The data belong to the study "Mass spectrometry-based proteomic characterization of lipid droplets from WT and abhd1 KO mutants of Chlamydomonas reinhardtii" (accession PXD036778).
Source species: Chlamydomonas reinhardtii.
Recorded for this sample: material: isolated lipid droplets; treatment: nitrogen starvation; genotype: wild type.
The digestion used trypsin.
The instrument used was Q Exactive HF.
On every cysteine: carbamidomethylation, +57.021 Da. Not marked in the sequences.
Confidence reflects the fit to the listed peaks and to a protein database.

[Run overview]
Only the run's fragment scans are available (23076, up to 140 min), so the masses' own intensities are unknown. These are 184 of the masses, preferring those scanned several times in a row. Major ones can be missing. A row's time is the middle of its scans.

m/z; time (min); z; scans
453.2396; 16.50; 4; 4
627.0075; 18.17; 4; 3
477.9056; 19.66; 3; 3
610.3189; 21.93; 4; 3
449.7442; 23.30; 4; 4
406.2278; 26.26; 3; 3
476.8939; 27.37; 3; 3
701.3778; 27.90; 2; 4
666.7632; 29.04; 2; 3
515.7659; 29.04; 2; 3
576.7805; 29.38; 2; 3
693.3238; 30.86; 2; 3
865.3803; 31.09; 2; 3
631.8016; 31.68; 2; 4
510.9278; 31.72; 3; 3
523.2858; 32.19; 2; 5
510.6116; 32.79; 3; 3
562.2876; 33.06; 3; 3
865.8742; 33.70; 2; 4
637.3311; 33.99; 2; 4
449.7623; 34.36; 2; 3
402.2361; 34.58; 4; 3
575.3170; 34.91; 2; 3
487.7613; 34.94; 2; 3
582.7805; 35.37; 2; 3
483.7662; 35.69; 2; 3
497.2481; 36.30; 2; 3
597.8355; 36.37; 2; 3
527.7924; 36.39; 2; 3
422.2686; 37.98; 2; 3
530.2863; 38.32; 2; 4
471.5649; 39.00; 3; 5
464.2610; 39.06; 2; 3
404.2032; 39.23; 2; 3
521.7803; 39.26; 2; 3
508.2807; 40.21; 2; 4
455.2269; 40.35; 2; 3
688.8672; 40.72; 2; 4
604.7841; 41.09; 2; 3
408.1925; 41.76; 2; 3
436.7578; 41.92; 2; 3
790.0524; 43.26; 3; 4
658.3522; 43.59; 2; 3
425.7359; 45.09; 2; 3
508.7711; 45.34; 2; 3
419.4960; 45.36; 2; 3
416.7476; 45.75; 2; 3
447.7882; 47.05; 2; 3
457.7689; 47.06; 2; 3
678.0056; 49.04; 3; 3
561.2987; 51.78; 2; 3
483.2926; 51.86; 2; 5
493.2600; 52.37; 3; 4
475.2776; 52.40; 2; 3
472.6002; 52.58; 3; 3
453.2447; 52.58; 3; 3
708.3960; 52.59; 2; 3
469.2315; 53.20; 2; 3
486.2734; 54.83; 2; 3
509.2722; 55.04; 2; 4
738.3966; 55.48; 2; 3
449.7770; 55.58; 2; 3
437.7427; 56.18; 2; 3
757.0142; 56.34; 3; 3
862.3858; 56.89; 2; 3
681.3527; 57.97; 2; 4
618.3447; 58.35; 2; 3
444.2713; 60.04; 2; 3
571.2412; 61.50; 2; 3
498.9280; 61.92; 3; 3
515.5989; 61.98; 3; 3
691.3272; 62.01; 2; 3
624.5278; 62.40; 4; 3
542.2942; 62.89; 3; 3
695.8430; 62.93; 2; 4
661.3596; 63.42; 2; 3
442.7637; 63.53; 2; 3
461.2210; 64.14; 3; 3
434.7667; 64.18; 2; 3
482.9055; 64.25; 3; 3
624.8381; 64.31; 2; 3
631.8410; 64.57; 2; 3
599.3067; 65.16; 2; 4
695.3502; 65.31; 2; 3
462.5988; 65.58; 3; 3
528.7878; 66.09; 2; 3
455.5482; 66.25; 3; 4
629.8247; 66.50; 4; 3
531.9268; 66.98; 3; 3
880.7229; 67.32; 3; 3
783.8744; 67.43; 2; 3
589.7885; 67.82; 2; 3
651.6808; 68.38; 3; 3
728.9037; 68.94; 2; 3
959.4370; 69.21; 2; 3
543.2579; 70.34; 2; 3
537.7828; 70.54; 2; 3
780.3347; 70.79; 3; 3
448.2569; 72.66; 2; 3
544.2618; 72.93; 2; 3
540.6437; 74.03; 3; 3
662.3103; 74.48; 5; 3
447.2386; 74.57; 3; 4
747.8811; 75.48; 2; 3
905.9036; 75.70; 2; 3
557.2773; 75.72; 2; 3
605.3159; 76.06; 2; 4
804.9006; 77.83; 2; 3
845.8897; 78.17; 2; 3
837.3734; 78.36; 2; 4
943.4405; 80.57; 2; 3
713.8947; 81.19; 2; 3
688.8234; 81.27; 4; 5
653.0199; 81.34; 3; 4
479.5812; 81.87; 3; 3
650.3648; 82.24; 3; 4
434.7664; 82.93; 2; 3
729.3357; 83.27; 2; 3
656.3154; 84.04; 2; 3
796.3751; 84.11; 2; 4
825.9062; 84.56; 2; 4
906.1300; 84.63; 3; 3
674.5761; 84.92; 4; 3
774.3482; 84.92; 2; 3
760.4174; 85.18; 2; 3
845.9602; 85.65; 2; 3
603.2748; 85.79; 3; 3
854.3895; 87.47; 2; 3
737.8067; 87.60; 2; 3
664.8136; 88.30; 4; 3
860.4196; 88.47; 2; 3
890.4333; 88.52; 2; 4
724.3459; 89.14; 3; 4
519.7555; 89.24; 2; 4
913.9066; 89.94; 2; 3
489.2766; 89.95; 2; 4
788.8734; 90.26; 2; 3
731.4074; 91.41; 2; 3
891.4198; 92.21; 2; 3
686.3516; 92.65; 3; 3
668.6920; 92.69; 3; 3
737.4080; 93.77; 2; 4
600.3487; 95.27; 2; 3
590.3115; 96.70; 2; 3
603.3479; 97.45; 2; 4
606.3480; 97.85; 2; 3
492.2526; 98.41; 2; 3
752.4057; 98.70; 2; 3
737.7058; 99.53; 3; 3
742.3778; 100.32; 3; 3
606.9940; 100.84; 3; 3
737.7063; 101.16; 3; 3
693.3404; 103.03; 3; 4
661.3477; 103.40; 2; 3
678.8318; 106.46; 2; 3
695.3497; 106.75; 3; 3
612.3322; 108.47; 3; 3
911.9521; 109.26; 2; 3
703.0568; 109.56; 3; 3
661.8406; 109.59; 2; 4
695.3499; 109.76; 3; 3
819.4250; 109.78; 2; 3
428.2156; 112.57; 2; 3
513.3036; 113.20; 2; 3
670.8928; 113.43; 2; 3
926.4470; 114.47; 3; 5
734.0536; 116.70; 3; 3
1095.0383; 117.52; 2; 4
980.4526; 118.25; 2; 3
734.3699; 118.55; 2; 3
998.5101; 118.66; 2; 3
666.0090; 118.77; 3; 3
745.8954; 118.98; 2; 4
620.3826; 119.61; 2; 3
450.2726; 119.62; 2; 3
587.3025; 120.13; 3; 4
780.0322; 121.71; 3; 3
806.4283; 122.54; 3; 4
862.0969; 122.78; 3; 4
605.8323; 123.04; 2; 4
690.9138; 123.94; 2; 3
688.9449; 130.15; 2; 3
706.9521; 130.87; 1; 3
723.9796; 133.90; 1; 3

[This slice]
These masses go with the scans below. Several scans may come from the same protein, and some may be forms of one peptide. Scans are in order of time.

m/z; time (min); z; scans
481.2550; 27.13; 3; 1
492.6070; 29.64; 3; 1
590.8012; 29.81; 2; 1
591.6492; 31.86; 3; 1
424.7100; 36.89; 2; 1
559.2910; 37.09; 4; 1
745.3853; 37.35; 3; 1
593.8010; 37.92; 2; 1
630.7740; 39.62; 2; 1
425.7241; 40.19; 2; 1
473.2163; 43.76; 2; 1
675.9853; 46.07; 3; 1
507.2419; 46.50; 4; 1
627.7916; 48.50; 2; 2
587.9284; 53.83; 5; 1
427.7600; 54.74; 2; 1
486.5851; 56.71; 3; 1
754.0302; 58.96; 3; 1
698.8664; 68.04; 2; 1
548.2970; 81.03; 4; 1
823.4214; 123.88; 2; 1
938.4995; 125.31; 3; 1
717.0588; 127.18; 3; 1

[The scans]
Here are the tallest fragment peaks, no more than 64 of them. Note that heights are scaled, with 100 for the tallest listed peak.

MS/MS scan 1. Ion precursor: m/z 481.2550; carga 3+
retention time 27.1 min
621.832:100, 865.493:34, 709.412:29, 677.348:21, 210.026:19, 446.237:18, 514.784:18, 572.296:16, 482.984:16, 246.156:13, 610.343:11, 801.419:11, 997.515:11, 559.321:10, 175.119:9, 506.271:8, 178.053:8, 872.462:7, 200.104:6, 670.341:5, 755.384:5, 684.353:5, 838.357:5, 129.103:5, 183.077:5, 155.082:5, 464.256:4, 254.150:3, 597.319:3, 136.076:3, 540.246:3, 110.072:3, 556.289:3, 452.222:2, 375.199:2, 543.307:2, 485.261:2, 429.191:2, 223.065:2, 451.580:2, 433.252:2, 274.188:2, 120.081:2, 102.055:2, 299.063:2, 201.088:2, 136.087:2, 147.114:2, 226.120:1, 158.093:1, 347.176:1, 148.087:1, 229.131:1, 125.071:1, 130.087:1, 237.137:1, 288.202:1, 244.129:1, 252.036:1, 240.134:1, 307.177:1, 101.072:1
Ranked matches:
1. AQVDRANQLAEAR: 99%
Source protein: Polycystin cation channel PKD1/PKD2 domain-containing protein (CHLRE_17g715300v5, A0A2K3CPX6)
What each peak is: Q immonium at 101.072 | E immonium at 102.055 | y1-NH3 at 158.093 | y1 at 175.119 | b2-NH3 at 183.077 | b2 at 200.104 | internal-AE at 201.088 | y2-NH3 at 229.131 | y2 at 246.156 | y3 at 375.199 | y4 at 446.237 | y9-NH3++ at 506.271 | y9++ at 514.784 | y5 at 559.321 | y10++ at 572.296 | y11++ at 621.832 | y12-NH3++ at 677.348 | b7 at 755.384 | y7 at 801.419 | y8 at 872.462

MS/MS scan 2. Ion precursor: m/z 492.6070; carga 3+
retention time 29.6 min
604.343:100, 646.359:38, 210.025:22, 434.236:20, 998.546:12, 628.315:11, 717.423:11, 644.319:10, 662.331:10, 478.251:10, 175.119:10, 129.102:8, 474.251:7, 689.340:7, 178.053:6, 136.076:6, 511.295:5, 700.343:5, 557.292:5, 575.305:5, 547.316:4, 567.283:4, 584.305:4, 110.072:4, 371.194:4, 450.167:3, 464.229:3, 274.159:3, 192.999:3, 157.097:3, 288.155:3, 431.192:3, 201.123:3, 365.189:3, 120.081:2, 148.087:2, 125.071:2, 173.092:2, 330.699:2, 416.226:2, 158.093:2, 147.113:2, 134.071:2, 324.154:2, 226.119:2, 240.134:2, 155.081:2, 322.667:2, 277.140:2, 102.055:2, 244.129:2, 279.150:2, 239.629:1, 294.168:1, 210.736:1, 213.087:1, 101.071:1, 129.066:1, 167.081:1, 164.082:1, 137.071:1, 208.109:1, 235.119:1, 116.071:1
Ranked matches:
1. SPHRPSPIGLSTAR: 99%
Source protein: TsaA-like domain-containing protein (CHLRE_14g613450v5, A0A2K3CXE9)
What each peak is: H immonium at 110.072 | internal-TA-H2O at 155.081 | a2 at 157.097 | y1-NH3 at 158.093 | b2-H2O at 167.081 | internal-TA at 173.092 | y1 at 175.119 | internal-LS at 201.123 | internal-PH at 235.119 | b4++ at 239.629 | y5++ at 274.159 | b5-H2O++ at 279.150 | b5++ at 288.155 | internal-HR at 294.168 | b6-H2O++ at 322.667 | b7-H2O++ at 371.194 | y4-H2O at 416.226 | y4 at 434.236 | b4 at 478.251 | y5 at 547.316 | b5-H2O at 557.292 | b5 at 575.305 | y6 at 604.343 | b6-H2O at 644.319 | y12++ at 646.359 | b6 at 662.331 | y7 at 717.423 | y10 at 998.546

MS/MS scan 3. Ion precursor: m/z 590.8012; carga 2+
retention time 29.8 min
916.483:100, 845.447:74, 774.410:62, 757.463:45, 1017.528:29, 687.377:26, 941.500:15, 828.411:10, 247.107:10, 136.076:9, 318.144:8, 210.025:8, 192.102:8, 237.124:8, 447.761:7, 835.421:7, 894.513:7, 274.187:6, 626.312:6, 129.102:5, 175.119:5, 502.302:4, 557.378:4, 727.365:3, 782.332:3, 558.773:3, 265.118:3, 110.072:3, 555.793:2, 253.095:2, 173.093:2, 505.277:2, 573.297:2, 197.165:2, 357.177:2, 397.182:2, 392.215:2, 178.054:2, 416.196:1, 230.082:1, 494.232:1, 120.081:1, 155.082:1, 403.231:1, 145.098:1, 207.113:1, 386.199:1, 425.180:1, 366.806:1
Ranked matches:
1. YTAASGQVEVR: 99%
Source protein: Transmembrane protein 186 (CHLRE_12g540051v5, A0A2K3D6Z1)
What each peak is: Y immonium at 136.076 | internal-TA-CO at 145.098 | internal-TA-H2O at 155.082 | internal-TA at 173.093 | y1 at 175.119 | a2 at 237.124 | b2-H2O at 247.107 | b2 at 265.118 | y2 at 274.187 | b3-H2O at 318.144 | internal-QVE at 357.177 | y3-NH3 at 386.199 | y3 at 403.231 | y4 at 502.302 | y6 at 687.377 | y7 at 774.410 | y8 at 845.447 | y9 at 916.483 | y10 at 1017.528

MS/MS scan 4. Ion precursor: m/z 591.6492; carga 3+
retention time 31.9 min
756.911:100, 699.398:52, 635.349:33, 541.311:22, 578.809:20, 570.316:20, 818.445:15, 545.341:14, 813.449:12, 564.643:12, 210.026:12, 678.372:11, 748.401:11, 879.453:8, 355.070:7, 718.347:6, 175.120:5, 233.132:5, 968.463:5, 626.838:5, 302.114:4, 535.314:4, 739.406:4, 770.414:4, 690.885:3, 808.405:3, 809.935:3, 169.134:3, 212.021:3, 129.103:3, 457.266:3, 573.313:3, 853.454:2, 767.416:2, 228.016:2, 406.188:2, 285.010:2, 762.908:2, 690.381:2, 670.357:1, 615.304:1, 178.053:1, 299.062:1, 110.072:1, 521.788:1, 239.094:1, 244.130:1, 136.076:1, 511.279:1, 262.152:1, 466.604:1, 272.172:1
Ranked matches:
1. M[Oxidation]LDKLNERPDLKER: 99%
Source protein: Uncharacterized protein (CHLRE_05g240800v5, A8J843)
What each peak is: y1 at 175.120 | a2 at 233.132 | internal-DK at 244.130 | y7++ at 457.266 | y11+++ at 466.604 | y8++ at 521.788 | y4 at 545.341 | parent-CH4SO+++ at 570.316 | y9++ at 578.809 | y10-NH3++ at 626.838 | y10++ at 635.349 | y11-NH3++ at 690.885 | y11++ at 699.398 | y6-H2O at 739.406 | y12-NH3++ at 748.401 | y12++ at 756.911 | y13++ at 813.449

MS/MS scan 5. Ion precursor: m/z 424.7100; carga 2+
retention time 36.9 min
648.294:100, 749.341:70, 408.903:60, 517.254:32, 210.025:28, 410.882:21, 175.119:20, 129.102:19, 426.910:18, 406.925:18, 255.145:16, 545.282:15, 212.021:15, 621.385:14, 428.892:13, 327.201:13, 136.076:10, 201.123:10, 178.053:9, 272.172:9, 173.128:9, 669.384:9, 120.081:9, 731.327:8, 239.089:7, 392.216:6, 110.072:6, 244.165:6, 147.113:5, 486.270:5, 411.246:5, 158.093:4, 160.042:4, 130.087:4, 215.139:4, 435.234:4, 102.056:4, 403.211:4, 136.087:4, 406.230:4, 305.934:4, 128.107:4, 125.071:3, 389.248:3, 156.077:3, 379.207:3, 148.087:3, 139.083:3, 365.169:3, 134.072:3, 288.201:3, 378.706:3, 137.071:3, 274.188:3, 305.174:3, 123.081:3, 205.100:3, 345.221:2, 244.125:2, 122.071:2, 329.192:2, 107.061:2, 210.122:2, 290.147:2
Ranked matches:
1. VTMNMPR: 99%
Source protein: Phosphodiesterase (CHLRE_13g603000v5, A0A2K3D180)
What each peak is: y1-NH3 at 158.093 | a2 at 173.128 | y1 at 175.119 | b2 at 201.123 | y2-NH3 at 255.145 | y2 at 272.172 | y3 at 403.211 | y4 at 517.254 | y5 at 648.294 | y6-H2O at 731.327 | y6 at 749.341

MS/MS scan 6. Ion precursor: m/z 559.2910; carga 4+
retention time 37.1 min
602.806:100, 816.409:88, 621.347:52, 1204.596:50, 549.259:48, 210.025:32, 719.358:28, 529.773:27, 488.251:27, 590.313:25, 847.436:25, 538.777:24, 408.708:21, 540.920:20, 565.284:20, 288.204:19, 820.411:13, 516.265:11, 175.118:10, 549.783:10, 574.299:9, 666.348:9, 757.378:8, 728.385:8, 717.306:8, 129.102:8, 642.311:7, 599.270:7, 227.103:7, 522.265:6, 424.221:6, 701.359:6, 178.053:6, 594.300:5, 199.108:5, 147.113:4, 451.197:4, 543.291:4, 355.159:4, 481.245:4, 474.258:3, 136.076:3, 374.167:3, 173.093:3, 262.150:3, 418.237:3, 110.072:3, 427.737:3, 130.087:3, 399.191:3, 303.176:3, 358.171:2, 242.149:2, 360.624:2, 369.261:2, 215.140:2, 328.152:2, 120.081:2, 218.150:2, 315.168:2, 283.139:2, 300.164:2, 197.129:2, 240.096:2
Ranked matches:
1. VIRHDPEQTAGITPETAEAAK: 99%
Source protein: Uncharacterized protein (CHLRE_10g418450v5, A0A2K3D902)
What each peak is: H immonium at 110.072 | y1-H2O at 129.102 | y1-NH3 at 130.087 | y1 at 147.113 | internal-TA at 173.093 | internal-IT-H2O at 197.129 | internal-TP at 199.108 | internal-IT at 215.140 | y2 at 218.150 | internal-PE at 227.103 | internal-AGI at 242.149 | internal-TPE at 328.152 | internal-PEQ at 355.159 | internal-QTAG at 358.171 | b3 at 369.261 | y8++ at 408.708 | b7++ at 424.221 | b8++ at 488.251 | b9-H2O++ at 529.773 | b9++ at 538.777 | b10-H2O++ at 565.284 | b10++ at 574.299 | y6 at 590.313 | b11-NH3++ at 594.300 | internal-PETAEA at 599.270 | b11++ at 602.806 | b5 at 621.347 | y7 at 719.358 | y8 at 816.409 | b7 at 847.436 | b11 at 1204.596

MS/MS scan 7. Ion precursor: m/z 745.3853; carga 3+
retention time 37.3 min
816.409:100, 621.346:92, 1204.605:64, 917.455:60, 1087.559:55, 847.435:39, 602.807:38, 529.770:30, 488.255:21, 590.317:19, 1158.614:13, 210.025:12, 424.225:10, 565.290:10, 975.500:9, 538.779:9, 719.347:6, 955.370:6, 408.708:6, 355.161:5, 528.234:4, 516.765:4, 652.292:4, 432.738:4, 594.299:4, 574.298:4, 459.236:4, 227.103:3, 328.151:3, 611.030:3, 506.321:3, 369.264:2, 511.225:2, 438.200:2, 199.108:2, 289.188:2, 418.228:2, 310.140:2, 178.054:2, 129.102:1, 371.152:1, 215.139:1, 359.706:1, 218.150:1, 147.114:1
Same neutral mass as scan 6, in a different charge state and at about the same time. Recurring here: scan 6's b11, b11++, y1, y2, y6, y7, y8 and y8++.
Ranked matches:
1. VIRHDPEQTAGITPETAEAAK: 99%
Source protein: Uncharacterized protein (CHLRE_10g418450v5, A0A2K3D902)
What each peak is: y1-H2O at 129.102 | y1 at 147.114 | internal-TP at 199.108 | internal-IT at 215.139 | y2 at 218.150 | internal-PE at 227.103 | y3 at 289.188 | internal-TPE-H2O at 310.140 | internal-TPE at 328.151 | internal-PEQ at 355.161 | b6++ at 359.706 | b3 at 369.264 | y8++ at 408.708 | y4 at 418.228 | b7++ at 424.225 | y9++ at 459.236 | b8++ at 488.255 | b4 at 506.321 | internal-PETAE at 528.234 | b9-H2O++ at 529.770 | b9++ at 538.779 | b10-H2O++ at 565.290 | b10++ at 574.298 | y6 at 590.317 | b11-NH3++ at 594.299 | b11++ at 602.807 | b5 at 621.346 | y7 at 719.347 | y8 at 816.409 | b7 at 847.435 | y9 at 917.455 | b8 at 975.500 | y11 at 1087.559 | y12 at 1158.614 | b11 at 1204.605

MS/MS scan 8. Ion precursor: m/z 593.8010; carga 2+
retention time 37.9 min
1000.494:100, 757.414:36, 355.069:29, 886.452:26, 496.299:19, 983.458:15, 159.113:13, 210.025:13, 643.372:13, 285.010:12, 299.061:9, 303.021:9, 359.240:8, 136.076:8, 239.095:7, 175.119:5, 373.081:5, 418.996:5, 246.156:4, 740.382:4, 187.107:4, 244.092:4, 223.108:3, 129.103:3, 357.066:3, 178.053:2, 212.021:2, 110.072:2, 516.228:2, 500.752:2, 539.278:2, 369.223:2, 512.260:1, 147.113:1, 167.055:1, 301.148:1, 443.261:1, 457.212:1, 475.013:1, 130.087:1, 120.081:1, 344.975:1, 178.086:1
Ranked matches:
1. SVNENFHIAR: 99%
Source protein: Phosphodiesterase (CHLRE_13g603000v5, A0A2K3D180)
What each peak is: H immonium at 110.072 | F immonium at 120.081 | a2 at 159.113 | y1 at 175.119 | b2 at 187.107 | internal-NE at 244.092 | y2 at 246.156 | b3 at 301.148 | y3 at 359.240 | y4 at 496.299 | y8++ at 500.752 | internal-NFHI at 512.260 | y5 at 643.372 | y6-NH3 at 740.382 | y6 at 757.414 | y7 at 886.452 | y8-NH3 at 983.458 | y8 at 1000.494

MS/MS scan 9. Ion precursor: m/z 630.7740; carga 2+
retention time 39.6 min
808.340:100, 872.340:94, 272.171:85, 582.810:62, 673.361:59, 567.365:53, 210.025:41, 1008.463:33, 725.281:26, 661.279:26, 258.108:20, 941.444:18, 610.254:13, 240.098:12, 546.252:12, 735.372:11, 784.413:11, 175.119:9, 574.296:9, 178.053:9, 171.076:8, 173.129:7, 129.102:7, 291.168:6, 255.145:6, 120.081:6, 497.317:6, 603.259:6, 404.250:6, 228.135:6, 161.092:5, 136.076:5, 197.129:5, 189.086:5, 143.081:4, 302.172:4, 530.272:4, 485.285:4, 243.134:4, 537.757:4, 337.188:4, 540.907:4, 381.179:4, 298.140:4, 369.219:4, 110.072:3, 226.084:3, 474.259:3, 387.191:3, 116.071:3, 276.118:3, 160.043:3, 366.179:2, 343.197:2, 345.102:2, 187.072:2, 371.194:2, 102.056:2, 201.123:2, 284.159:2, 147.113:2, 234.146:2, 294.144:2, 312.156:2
Ranked matches:
1. STSLFDNDM[Oxidation]SK: 99%
Source protein: Uncharacterized protein (CHLRE_10g418450v5, A0A2K3D902)
What each peak is: F immonium at 120.081 | y1-H2O at 129.102 | y1 at 147.113 | a2 at 161.092 | b2-H2O at 171.076 | b2 at 189.086 | y2 at 234.146 | b3-H2O at 258.108 | b3 at 276.118 | internal-TSL-H2O at 284.159 | internal-TSL at 302.172 | internal-DND at 345.102 | b4-H2O at 371.194 | y3 at 381.179 | y5-CH4SO at 546.252 | y5 at 610.254 | y6-CH4SO at 661.279 | y6 at 725.281 | y7-CH4SO at 808.340 | y7 at 872.340 | y9-CH4SO at 1008.463

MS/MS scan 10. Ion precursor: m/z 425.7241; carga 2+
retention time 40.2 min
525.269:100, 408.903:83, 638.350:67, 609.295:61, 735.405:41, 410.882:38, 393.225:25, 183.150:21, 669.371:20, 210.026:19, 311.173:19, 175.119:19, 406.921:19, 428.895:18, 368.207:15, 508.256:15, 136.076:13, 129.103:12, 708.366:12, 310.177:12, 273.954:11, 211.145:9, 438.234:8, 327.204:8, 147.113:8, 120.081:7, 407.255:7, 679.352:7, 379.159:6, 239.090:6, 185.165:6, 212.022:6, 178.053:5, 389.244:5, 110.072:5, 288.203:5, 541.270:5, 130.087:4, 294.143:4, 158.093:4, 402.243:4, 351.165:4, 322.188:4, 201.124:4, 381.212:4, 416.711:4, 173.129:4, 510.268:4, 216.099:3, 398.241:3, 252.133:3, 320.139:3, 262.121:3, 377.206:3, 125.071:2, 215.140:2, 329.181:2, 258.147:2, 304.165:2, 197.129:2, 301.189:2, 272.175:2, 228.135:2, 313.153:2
Ranked matches:
1. AAVTDAFR: 99%
Source protein: FAD-binding PCMH-type domain-containing protein (CHLRE_13g567100v5, A0A2K3CZE1)
What each peak is: F immonium at 120.081 | b2-H2O at 125.071 | y1-NH3 at 158.093 | y1 at 175.119 | y2 at 322.188 | y3 at 393.225 | y4 at 508.256 | y5 at 609.295 | y6 at 708.366

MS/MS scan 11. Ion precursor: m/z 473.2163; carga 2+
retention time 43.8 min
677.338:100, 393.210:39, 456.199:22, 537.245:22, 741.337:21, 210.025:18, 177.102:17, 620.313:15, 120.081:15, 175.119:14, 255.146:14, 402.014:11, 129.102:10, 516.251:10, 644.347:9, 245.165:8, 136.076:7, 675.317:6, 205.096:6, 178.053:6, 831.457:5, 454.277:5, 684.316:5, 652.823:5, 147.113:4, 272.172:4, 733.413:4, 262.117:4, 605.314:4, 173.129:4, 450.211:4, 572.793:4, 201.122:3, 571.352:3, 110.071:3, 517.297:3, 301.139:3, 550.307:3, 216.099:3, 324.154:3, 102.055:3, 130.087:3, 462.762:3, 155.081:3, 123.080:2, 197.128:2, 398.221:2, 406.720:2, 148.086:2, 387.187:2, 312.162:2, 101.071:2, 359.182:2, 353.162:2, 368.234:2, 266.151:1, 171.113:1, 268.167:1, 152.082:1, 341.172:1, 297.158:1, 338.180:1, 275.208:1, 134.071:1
Ranked matches:
1. GFGFSQM[Oxidation]R: 99%
Source protein: Yos1-like protein (CHLRE_06g299750v5, A8INW7)
What each peak is: Q immonium at 101.071 | F immonium at 120.081 | y1 at 175.119 | a2 at 177.102 | b2 at 205.096 | b3 at 262.117 | y3 at 450.211 | y4 at 537.245 | y5-CH4SO at 620.313 | y6-CH4SO at 677.338 | y5 at 684.316 | y6 at 741.337

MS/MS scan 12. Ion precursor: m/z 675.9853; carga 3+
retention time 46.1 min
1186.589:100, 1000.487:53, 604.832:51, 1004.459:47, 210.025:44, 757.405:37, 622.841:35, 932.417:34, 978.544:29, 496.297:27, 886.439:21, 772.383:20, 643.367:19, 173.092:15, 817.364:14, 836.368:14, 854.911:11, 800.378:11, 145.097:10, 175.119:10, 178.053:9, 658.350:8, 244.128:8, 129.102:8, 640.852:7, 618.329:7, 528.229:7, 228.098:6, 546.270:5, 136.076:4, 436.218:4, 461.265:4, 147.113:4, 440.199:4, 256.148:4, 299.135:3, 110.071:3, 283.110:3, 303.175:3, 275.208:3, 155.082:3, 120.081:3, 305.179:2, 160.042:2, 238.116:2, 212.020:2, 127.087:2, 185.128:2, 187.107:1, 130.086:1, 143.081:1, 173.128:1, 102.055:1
Compared with scan 8, this peptide measures about 839.35 Da heavier. The peaks in common include scan 8's y1, y4, y5, y6, y7 and y8.
Ranked matches:
1. ATM[Oxidation]YNDKSVNENFHIAR: 99%
Source protein: Phosphodiesterase (CHLRE_13g603000v5, A0A2K3D180)
What each peak is: E immonium at 102.055 | H immonium at 110.071 | F immonium at 120.081 | Y immonium at 136.076 | a2 at 145.097 | b2-H2O at 155.082 | b2 at 173.092 | y1 at 175.119 | internal-IA at 185.128 | internal-SV at 187.107 | internal-DK at 244.128 | y4 at 496.297 | y5 at 643.367 | y6 at 757.405 | y13++ at 772.383 | y7 at 886.439 | y8 at 1000.487 | y10 at 1186.589

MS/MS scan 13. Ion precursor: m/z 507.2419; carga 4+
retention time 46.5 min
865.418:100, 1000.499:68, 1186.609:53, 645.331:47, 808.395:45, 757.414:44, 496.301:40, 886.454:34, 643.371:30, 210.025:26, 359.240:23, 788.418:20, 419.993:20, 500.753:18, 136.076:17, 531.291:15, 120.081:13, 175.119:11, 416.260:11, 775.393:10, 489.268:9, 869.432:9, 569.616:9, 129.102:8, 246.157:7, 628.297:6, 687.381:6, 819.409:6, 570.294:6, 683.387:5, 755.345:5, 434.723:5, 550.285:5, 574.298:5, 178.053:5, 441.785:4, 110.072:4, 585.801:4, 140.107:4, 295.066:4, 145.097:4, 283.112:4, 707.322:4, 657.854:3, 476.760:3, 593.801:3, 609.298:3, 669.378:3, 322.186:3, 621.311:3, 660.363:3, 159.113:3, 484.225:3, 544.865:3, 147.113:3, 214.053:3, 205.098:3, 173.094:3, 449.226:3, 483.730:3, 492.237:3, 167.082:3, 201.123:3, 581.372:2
The same neutral mass as scan 12, in a different charge state and at about the same time. The peaks in common include scan 12's b2, y1, y4, y5, y6, y7, y8 and y10.
Ranked matches:
1. ATM[Oxidation]YNDKSVNENFHIAR: 99%
Source protein: Phosphodiesterase (CHLRE_13g603000v5, A0A2K3D180)
What each peak is: H immonium at 110.072 | F immonium at 120.081 | Y immonium at 136.076 | a2 at 145.097 | b2 at 173.094 | y1 at 175.119 | y2 at 246.157 | y5++ at 322.186 | y3 at 359.240 | y7-H2O++ at 434.723 | y8-NH3++ at 492.237 | y4 at 496.301 | y8++ at 500.753 | y9++ at 550.285 | y14+++ at 569.616 | y10++ at 593.801 | y5 at 643.371 | y11++ at 657.854 | y6 at 757.414 | y7-NH3 at 869.432 | y7 at 886.454 | y8 at 1000.499 | y10 at 1186.609

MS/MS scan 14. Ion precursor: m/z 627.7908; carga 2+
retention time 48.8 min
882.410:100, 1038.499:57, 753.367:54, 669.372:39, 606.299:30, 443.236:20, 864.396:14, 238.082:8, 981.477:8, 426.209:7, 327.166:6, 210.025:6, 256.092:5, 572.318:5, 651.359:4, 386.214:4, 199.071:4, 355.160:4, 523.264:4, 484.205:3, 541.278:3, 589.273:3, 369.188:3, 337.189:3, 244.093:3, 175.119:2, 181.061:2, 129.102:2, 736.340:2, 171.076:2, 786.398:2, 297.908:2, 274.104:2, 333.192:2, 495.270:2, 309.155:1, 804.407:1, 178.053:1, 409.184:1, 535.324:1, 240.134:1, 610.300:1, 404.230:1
Ranked matches: no peptide assigned

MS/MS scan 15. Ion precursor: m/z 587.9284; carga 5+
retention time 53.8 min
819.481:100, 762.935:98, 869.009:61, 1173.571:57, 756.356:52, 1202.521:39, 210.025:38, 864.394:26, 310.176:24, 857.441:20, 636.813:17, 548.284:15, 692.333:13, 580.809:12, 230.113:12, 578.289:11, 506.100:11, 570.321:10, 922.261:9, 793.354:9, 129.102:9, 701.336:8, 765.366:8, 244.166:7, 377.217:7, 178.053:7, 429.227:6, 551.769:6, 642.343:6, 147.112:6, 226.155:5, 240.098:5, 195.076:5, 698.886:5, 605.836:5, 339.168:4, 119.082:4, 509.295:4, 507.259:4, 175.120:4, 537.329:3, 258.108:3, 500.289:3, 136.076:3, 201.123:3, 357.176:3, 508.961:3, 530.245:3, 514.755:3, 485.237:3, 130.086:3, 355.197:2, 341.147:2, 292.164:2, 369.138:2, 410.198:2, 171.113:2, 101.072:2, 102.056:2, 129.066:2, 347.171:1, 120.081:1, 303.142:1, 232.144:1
Ranked matches:
1. KLPKPEAAPRPPQGGIVLSENQQQQPK: 60%
Source protein: Uncharacterized protein (CHLRE_12g517400v5, A8J6A0), if the peptide is right
What each peak is: Q immonium at 101.072 | E immonium at 102.056 | y1-H2O at 129.102 | y1-NH3 at 130.086 | y1 at 147.112 | y2-H2O at 226.155 | y2 at 244.166 | y3-NH3 at 355.197 | y4 at 500.289 | b15+++ at 508.961 | b15+++ 13C at 509.295 | b15++ at 762.935 | b16++ at 819.481 | b17++ at 869.009

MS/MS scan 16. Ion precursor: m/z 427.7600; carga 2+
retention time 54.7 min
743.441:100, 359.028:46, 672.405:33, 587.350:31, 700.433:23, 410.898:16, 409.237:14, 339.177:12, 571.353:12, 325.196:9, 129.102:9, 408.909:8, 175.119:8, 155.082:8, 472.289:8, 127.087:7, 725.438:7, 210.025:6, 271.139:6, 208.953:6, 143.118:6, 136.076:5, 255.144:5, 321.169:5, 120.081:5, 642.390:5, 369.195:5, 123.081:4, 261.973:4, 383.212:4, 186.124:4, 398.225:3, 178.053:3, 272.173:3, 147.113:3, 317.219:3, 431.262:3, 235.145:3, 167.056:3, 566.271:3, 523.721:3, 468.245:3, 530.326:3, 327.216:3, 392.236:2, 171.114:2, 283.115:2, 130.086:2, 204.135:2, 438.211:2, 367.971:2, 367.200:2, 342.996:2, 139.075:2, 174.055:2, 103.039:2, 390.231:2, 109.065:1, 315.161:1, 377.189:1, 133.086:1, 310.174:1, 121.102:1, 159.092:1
Ranked matches:
1. GPLGVNLGK: 99%
Source protein: Dihydroorotate dehydrogenase (quinone), mitochondrial (CHLRE_03g199423v5, A0A2K3DZJ5)
What each peak is: a2 at 127.087 | y1-H2O at 129.102 | y1-NH3 at 130.086 | y1 at 147.113 | b2 at 155.082 | y2-H2O at 186.124 | y2 at 204.135 | y3 at 317.219 | y4 at 431.262 | y5 at 530.326 | y6 at 587.350 | y7 at 700.433

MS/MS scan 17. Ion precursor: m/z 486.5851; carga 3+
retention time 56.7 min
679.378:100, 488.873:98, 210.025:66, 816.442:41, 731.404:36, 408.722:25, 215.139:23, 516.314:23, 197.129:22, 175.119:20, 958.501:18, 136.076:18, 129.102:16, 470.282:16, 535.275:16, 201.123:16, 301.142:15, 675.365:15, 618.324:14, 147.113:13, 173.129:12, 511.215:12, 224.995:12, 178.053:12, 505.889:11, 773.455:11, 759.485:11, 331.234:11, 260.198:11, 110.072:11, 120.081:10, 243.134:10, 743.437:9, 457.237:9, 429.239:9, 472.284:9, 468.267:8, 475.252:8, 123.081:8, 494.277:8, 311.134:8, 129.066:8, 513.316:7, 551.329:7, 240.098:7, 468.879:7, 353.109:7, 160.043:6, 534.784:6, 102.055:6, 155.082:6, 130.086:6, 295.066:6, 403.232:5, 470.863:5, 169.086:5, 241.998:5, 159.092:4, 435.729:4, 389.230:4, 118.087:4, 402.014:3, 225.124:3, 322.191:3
Ranked matches:
1. EIEQAAHYIVER: 99%
Source protein: Polycystin cation channel PKD1/PKD2 domain-containing protein (CHLRE_17g715300v5, A0A2K3CPX6)
What each peak is: a1 at 102.055 | H immonium at 110.072 | Y immonium at 136.076 | y1 at 175.119 | a2 at 215.139 | b2-H2O at 225.124 | b2 at 243.134 | y3 at 403.232 | y6++ at 408.722 | y7-NH3++ at 435.729 | y4 at 516.314 | y9-H2O++ at 534.784 | y9-NH3++ at 535.275 | y5 at 679.378 | y6 at 816.442

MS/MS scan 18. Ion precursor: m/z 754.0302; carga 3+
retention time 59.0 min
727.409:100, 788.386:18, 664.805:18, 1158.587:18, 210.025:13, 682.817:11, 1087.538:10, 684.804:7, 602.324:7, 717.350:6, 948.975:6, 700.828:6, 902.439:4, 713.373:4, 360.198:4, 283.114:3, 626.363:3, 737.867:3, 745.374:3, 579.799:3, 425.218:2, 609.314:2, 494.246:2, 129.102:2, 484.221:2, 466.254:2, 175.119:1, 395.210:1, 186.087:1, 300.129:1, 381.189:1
Ranked matches:
1. QGNPNM[Oxidation]IM[Oxidation]ALAGNKADLEGQR: 99%
Source protein: Uncharacterized protein (CHLRE_12g517400v5, A8J6A0)
What each peak is: y1 at 175.119 | b2 at 186.087 | b3 at 300.129 | y3 at 360.198 | y11++ at 579.799 | y5 at 602.324 | y14-CH4SO++ at 713.373 | y6 at 717.350 | y14++ at 745.374 | y7 at 788.386 | y10 at 1087.538 | y11 at 1158.587

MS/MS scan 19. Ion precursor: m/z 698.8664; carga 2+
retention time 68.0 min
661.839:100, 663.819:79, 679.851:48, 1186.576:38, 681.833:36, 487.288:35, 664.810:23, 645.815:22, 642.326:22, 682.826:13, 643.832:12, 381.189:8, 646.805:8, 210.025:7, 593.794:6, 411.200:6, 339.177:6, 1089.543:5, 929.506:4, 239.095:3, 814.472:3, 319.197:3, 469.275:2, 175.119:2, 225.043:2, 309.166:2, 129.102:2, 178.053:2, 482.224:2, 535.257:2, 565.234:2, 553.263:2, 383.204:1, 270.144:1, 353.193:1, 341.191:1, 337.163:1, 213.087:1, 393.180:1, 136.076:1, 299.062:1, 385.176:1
Ranked matches:
1. IPPCDEQVVALR: 99%
Source protein: FAD-binding PCMH-type domain-containing protein (CHLRE_13g567100v5, A0A2K3CZE1)
What each peak is: y1 at 175.119 | b5-H2O at 565.234 | y10++ at 593.794 | y11++ at 642.326 | y7 at 814.472 | y8 at 929.506 | y9 at 1089.543 | y10 at 1186.576

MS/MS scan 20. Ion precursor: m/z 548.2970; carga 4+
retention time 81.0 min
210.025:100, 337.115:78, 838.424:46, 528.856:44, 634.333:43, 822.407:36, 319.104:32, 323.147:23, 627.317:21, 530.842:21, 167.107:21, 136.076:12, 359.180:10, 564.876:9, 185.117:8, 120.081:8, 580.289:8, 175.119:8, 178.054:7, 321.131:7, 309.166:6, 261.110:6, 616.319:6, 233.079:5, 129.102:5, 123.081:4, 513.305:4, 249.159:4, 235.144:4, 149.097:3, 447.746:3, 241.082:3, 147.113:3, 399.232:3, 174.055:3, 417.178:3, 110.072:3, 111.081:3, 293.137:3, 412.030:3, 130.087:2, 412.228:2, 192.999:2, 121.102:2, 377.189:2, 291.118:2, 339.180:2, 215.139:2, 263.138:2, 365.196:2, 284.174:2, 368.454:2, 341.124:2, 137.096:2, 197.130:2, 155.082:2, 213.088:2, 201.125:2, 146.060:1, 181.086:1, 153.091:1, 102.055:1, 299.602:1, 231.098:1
Ranked matches:
1. LERPPNDVVYLGPLSQQHK: 90%
Source protein: Transmembrane protein 186 (CHLRE_12g540051v5, A0A2K3D6Z1)
What each peak is: E immonium at 102.055 | H immonium at 110.072 | y1-H2O at 129.102 | y1-NH3 at 130.087 | Y immonium at 136.076 | y1 at 147.113 | a2 at 215.139 | y2 at 284.174 | b3 at 399.232 | y3 at 412.228 | y8++ at 447.746 | y5 at 627.317 | b7 at 822.407

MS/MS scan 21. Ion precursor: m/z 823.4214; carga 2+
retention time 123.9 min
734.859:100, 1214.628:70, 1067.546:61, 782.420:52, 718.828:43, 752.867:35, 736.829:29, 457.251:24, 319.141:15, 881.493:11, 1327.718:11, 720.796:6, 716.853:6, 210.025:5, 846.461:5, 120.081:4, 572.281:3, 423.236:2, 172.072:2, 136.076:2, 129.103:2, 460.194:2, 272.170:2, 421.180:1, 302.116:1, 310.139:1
Ranked matches:
1. NGFLFGEVPIN[Deamidated]GQPR: 99%
Source protein: Uncharacterized protein (CHLRE_05g240800v5, A8J843)
What each peak is: F immonium at 120.081 | b2 at 172.072 | y2 at 272.170 | b3-NH3 at 302.116 | b3 at 319.141 | y4 at 457.251 | y5 at 572.281 | y7 at 782.420 | y8 at 881.493 | y10 at 1067.546 | y11 at 1214.628 | y12 at 1327.718

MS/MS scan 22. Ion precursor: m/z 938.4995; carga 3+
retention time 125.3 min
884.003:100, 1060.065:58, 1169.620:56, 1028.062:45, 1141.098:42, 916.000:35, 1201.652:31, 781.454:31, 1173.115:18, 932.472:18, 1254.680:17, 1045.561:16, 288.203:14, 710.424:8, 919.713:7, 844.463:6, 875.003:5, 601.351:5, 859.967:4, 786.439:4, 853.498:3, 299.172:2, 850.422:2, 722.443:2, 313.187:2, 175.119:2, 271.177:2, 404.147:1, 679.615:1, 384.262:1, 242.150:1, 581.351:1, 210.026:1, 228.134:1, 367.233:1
Ranked matches:
1. AAVGLGPEPGM[Oxidation]VPERVVLEDAPLPDIR: 90%
Source protein: Guanylate kinase 1 (CHLRE_09g394102v5, A0A2K3DEF1)
What each peak is: y1 at 175.119 | internal-AVG at 228.134 | b3 at 242.150 | y2-NH3 at 271.177 | y2 at 288.203 | b4 at 299.172 | y6 at 710.424 | y7 at 781.454 | y15++ at 859.967 | y19-CH4SO++ at 1028.062 | y19++ at 1060.065 | y21++ at 1173.115

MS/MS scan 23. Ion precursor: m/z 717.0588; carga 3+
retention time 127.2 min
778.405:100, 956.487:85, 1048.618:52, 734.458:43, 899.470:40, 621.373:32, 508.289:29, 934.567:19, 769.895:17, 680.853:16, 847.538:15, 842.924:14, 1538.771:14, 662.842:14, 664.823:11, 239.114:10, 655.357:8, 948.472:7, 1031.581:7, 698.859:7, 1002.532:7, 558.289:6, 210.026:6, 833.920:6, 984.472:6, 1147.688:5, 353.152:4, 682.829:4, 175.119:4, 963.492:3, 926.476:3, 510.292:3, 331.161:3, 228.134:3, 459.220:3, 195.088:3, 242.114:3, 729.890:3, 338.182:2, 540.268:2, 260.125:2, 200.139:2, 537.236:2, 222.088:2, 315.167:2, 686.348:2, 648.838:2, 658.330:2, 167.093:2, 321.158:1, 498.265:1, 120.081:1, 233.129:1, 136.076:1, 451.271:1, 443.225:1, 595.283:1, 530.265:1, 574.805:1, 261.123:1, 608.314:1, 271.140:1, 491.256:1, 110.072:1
Ranked matches:
1. STAAQVQSGATVNSLLLGIYR: 99%
Source protein: F-ATPase protein 6 (ATP6, Q8H2C1)
What each peak is: Y immonium at 136.076 | y1 at 175.119 | b3-H2O at 242.114 | b3 at 260.125 | internal-AAQ at 271.140 | internal-VQS at 315.167 | y2-NH3 at 321.158 | b4 at 331.161 | y2 at 338.182 | internal-QVQS at 443.225 | y3 at 451.271 | b5 at 459.220 | y4 at 508.289 | b6 at 558.289 | y5 at 621.373 | b7 at 686.348 | y6 at 734.458 | y7 at 847.538 | y8 at 934.567 | b11-H2O at 984.472 | y9 at 1048.618 | y10 at 1147.688

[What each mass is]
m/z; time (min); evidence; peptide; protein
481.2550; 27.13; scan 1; AQVDRANQLAEAR; Polycystin cation channel PKD1/PKD2 domain-containing protein (A0A2K3CPX6)
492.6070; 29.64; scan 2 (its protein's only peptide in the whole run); SPHRPSPIGLSTAR; TsaA-like domain-containing protein (A0A2K3CXE9) (rests on one peptide)
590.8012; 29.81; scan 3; YTAASGQVEVR; Transmembrane protein 186 (A0A2K3D6Z1)
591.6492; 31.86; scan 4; M[Oxidation]LDKLNERPDLKER; Uncharacterized protein (A8J843)
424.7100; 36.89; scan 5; VTMNMPR; Phosphodiesterase (A0A2K3D180)
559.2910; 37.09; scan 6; VIRHDPEQTAGITPETAEAAK; Uncharacterized protein (A0A2K3D902)
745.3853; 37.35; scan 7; VIRHDPEQTAGITPETAEAAK; Uncharacterized protein (A0A2K3D902)
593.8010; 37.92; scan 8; SVNENFHIAR; Phosphodiesterase (A0A2K3D180)
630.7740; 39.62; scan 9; STSLFDNDM[Oxidation]SK; Uncharacterized protein (A0A2K3D902)
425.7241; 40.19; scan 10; AAVTDAFR; FAD-binding PCMH-type domain-containing protein (A0A2K3CZE1)
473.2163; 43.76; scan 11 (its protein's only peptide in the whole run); GFGFSQM[Oxidation]R; Yos1-like protein (A8INW7) (rests on one peptide)
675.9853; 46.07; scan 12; ATM[Oxidation]YNDKSVNENFHIAR; Phosphodiesterase (A0A2K3D180)
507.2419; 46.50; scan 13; ATM[Oxidation]YNDKSVNENFHIAR; Phosphodiesterase (A0A2K3D180)
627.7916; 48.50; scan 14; unassigned; -
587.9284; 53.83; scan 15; KLPKPEAAPRPPQGGIVLSENQQQQPK (uncertain); Uncharacterized protein (A8J6A0), if the peptide is right
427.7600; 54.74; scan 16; GPLGVNLGK; Dihydroorotate dehydrogenase (quinone), mitochondrial (A0A2K3DZJ5)
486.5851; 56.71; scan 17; EIEQAAHYIVER; Polycystin cation channel PKD1/PKD2 domain-containing protein (A0A2K3CPX6)
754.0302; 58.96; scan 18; QGNPNM[Oxidation]IM[Oxidation]ALAGNKADLEGQR; Uncharacterized protein (A8J6A0)
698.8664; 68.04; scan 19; IPPCDEQVVALR; FAD-binding PCMH-type domain-containing protein (A0A2K3CZE1)
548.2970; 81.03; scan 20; LERPPNDVVYLGPLSQQHK; Transmembrane protein 186 (A0A2K3D6Z1)
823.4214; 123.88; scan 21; NGFLFGEVPIN[Deamidated]GQPR; Uncharacterized protein (A8J843)
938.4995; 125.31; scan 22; AAVGLGPEPGM[Oxidation]VPERVVLEDAPLPDIR; Guanylate kinase 1 (A0A2K3DEF1)
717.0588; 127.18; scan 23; STAAQVQSGATVNSLLLGIYR; ATP6

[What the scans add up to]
- Scans 1 and 17: 2 peptides of Polycystin cation channel PKD1/PKD2 domain-containing protein (CHLRE_17g715300v5, A0A2K3CPX6). These scans cover residues 803-815 and 1537-1548 of its 1644 residues.
- Scans 3 and 20: 2 peptides of Transmembrane protein 186 (CHLRE_12g540051v5, A0A2K3D6Z1). These scans cover residues 170-188 and 251-261 of its 333 residues.
- Scans 4 and 21: 2 peptides of Uncharacterized protein (CHLRE_05g240800v5, A8J843). These scans cover residues 44-58 and 110-123 of its 172 residues.
- Scans 5, 8, 12 and 13: 3 peptides of Phosphodiesterase (CHLRE_13g603000v5, A0A2K3D180). These scans cover residues 233-249 and 368-374 of its 484 residues.
- Scans 6, 7 and 9: 2 peptides of Uncharacterized protein (CHLRE_10g418450v5, A0A2K3D902). These scans cover residues 32-52 and 69-79 of its 82 residues.
- Scans 10 and 19: 2 peptides of FAD-binding PCMH-type domain-containing protein (CHLRE_13g567100v5, A0A2K3CZE1). These scans cover residues 241-252 and 532-539 of its 638 residues.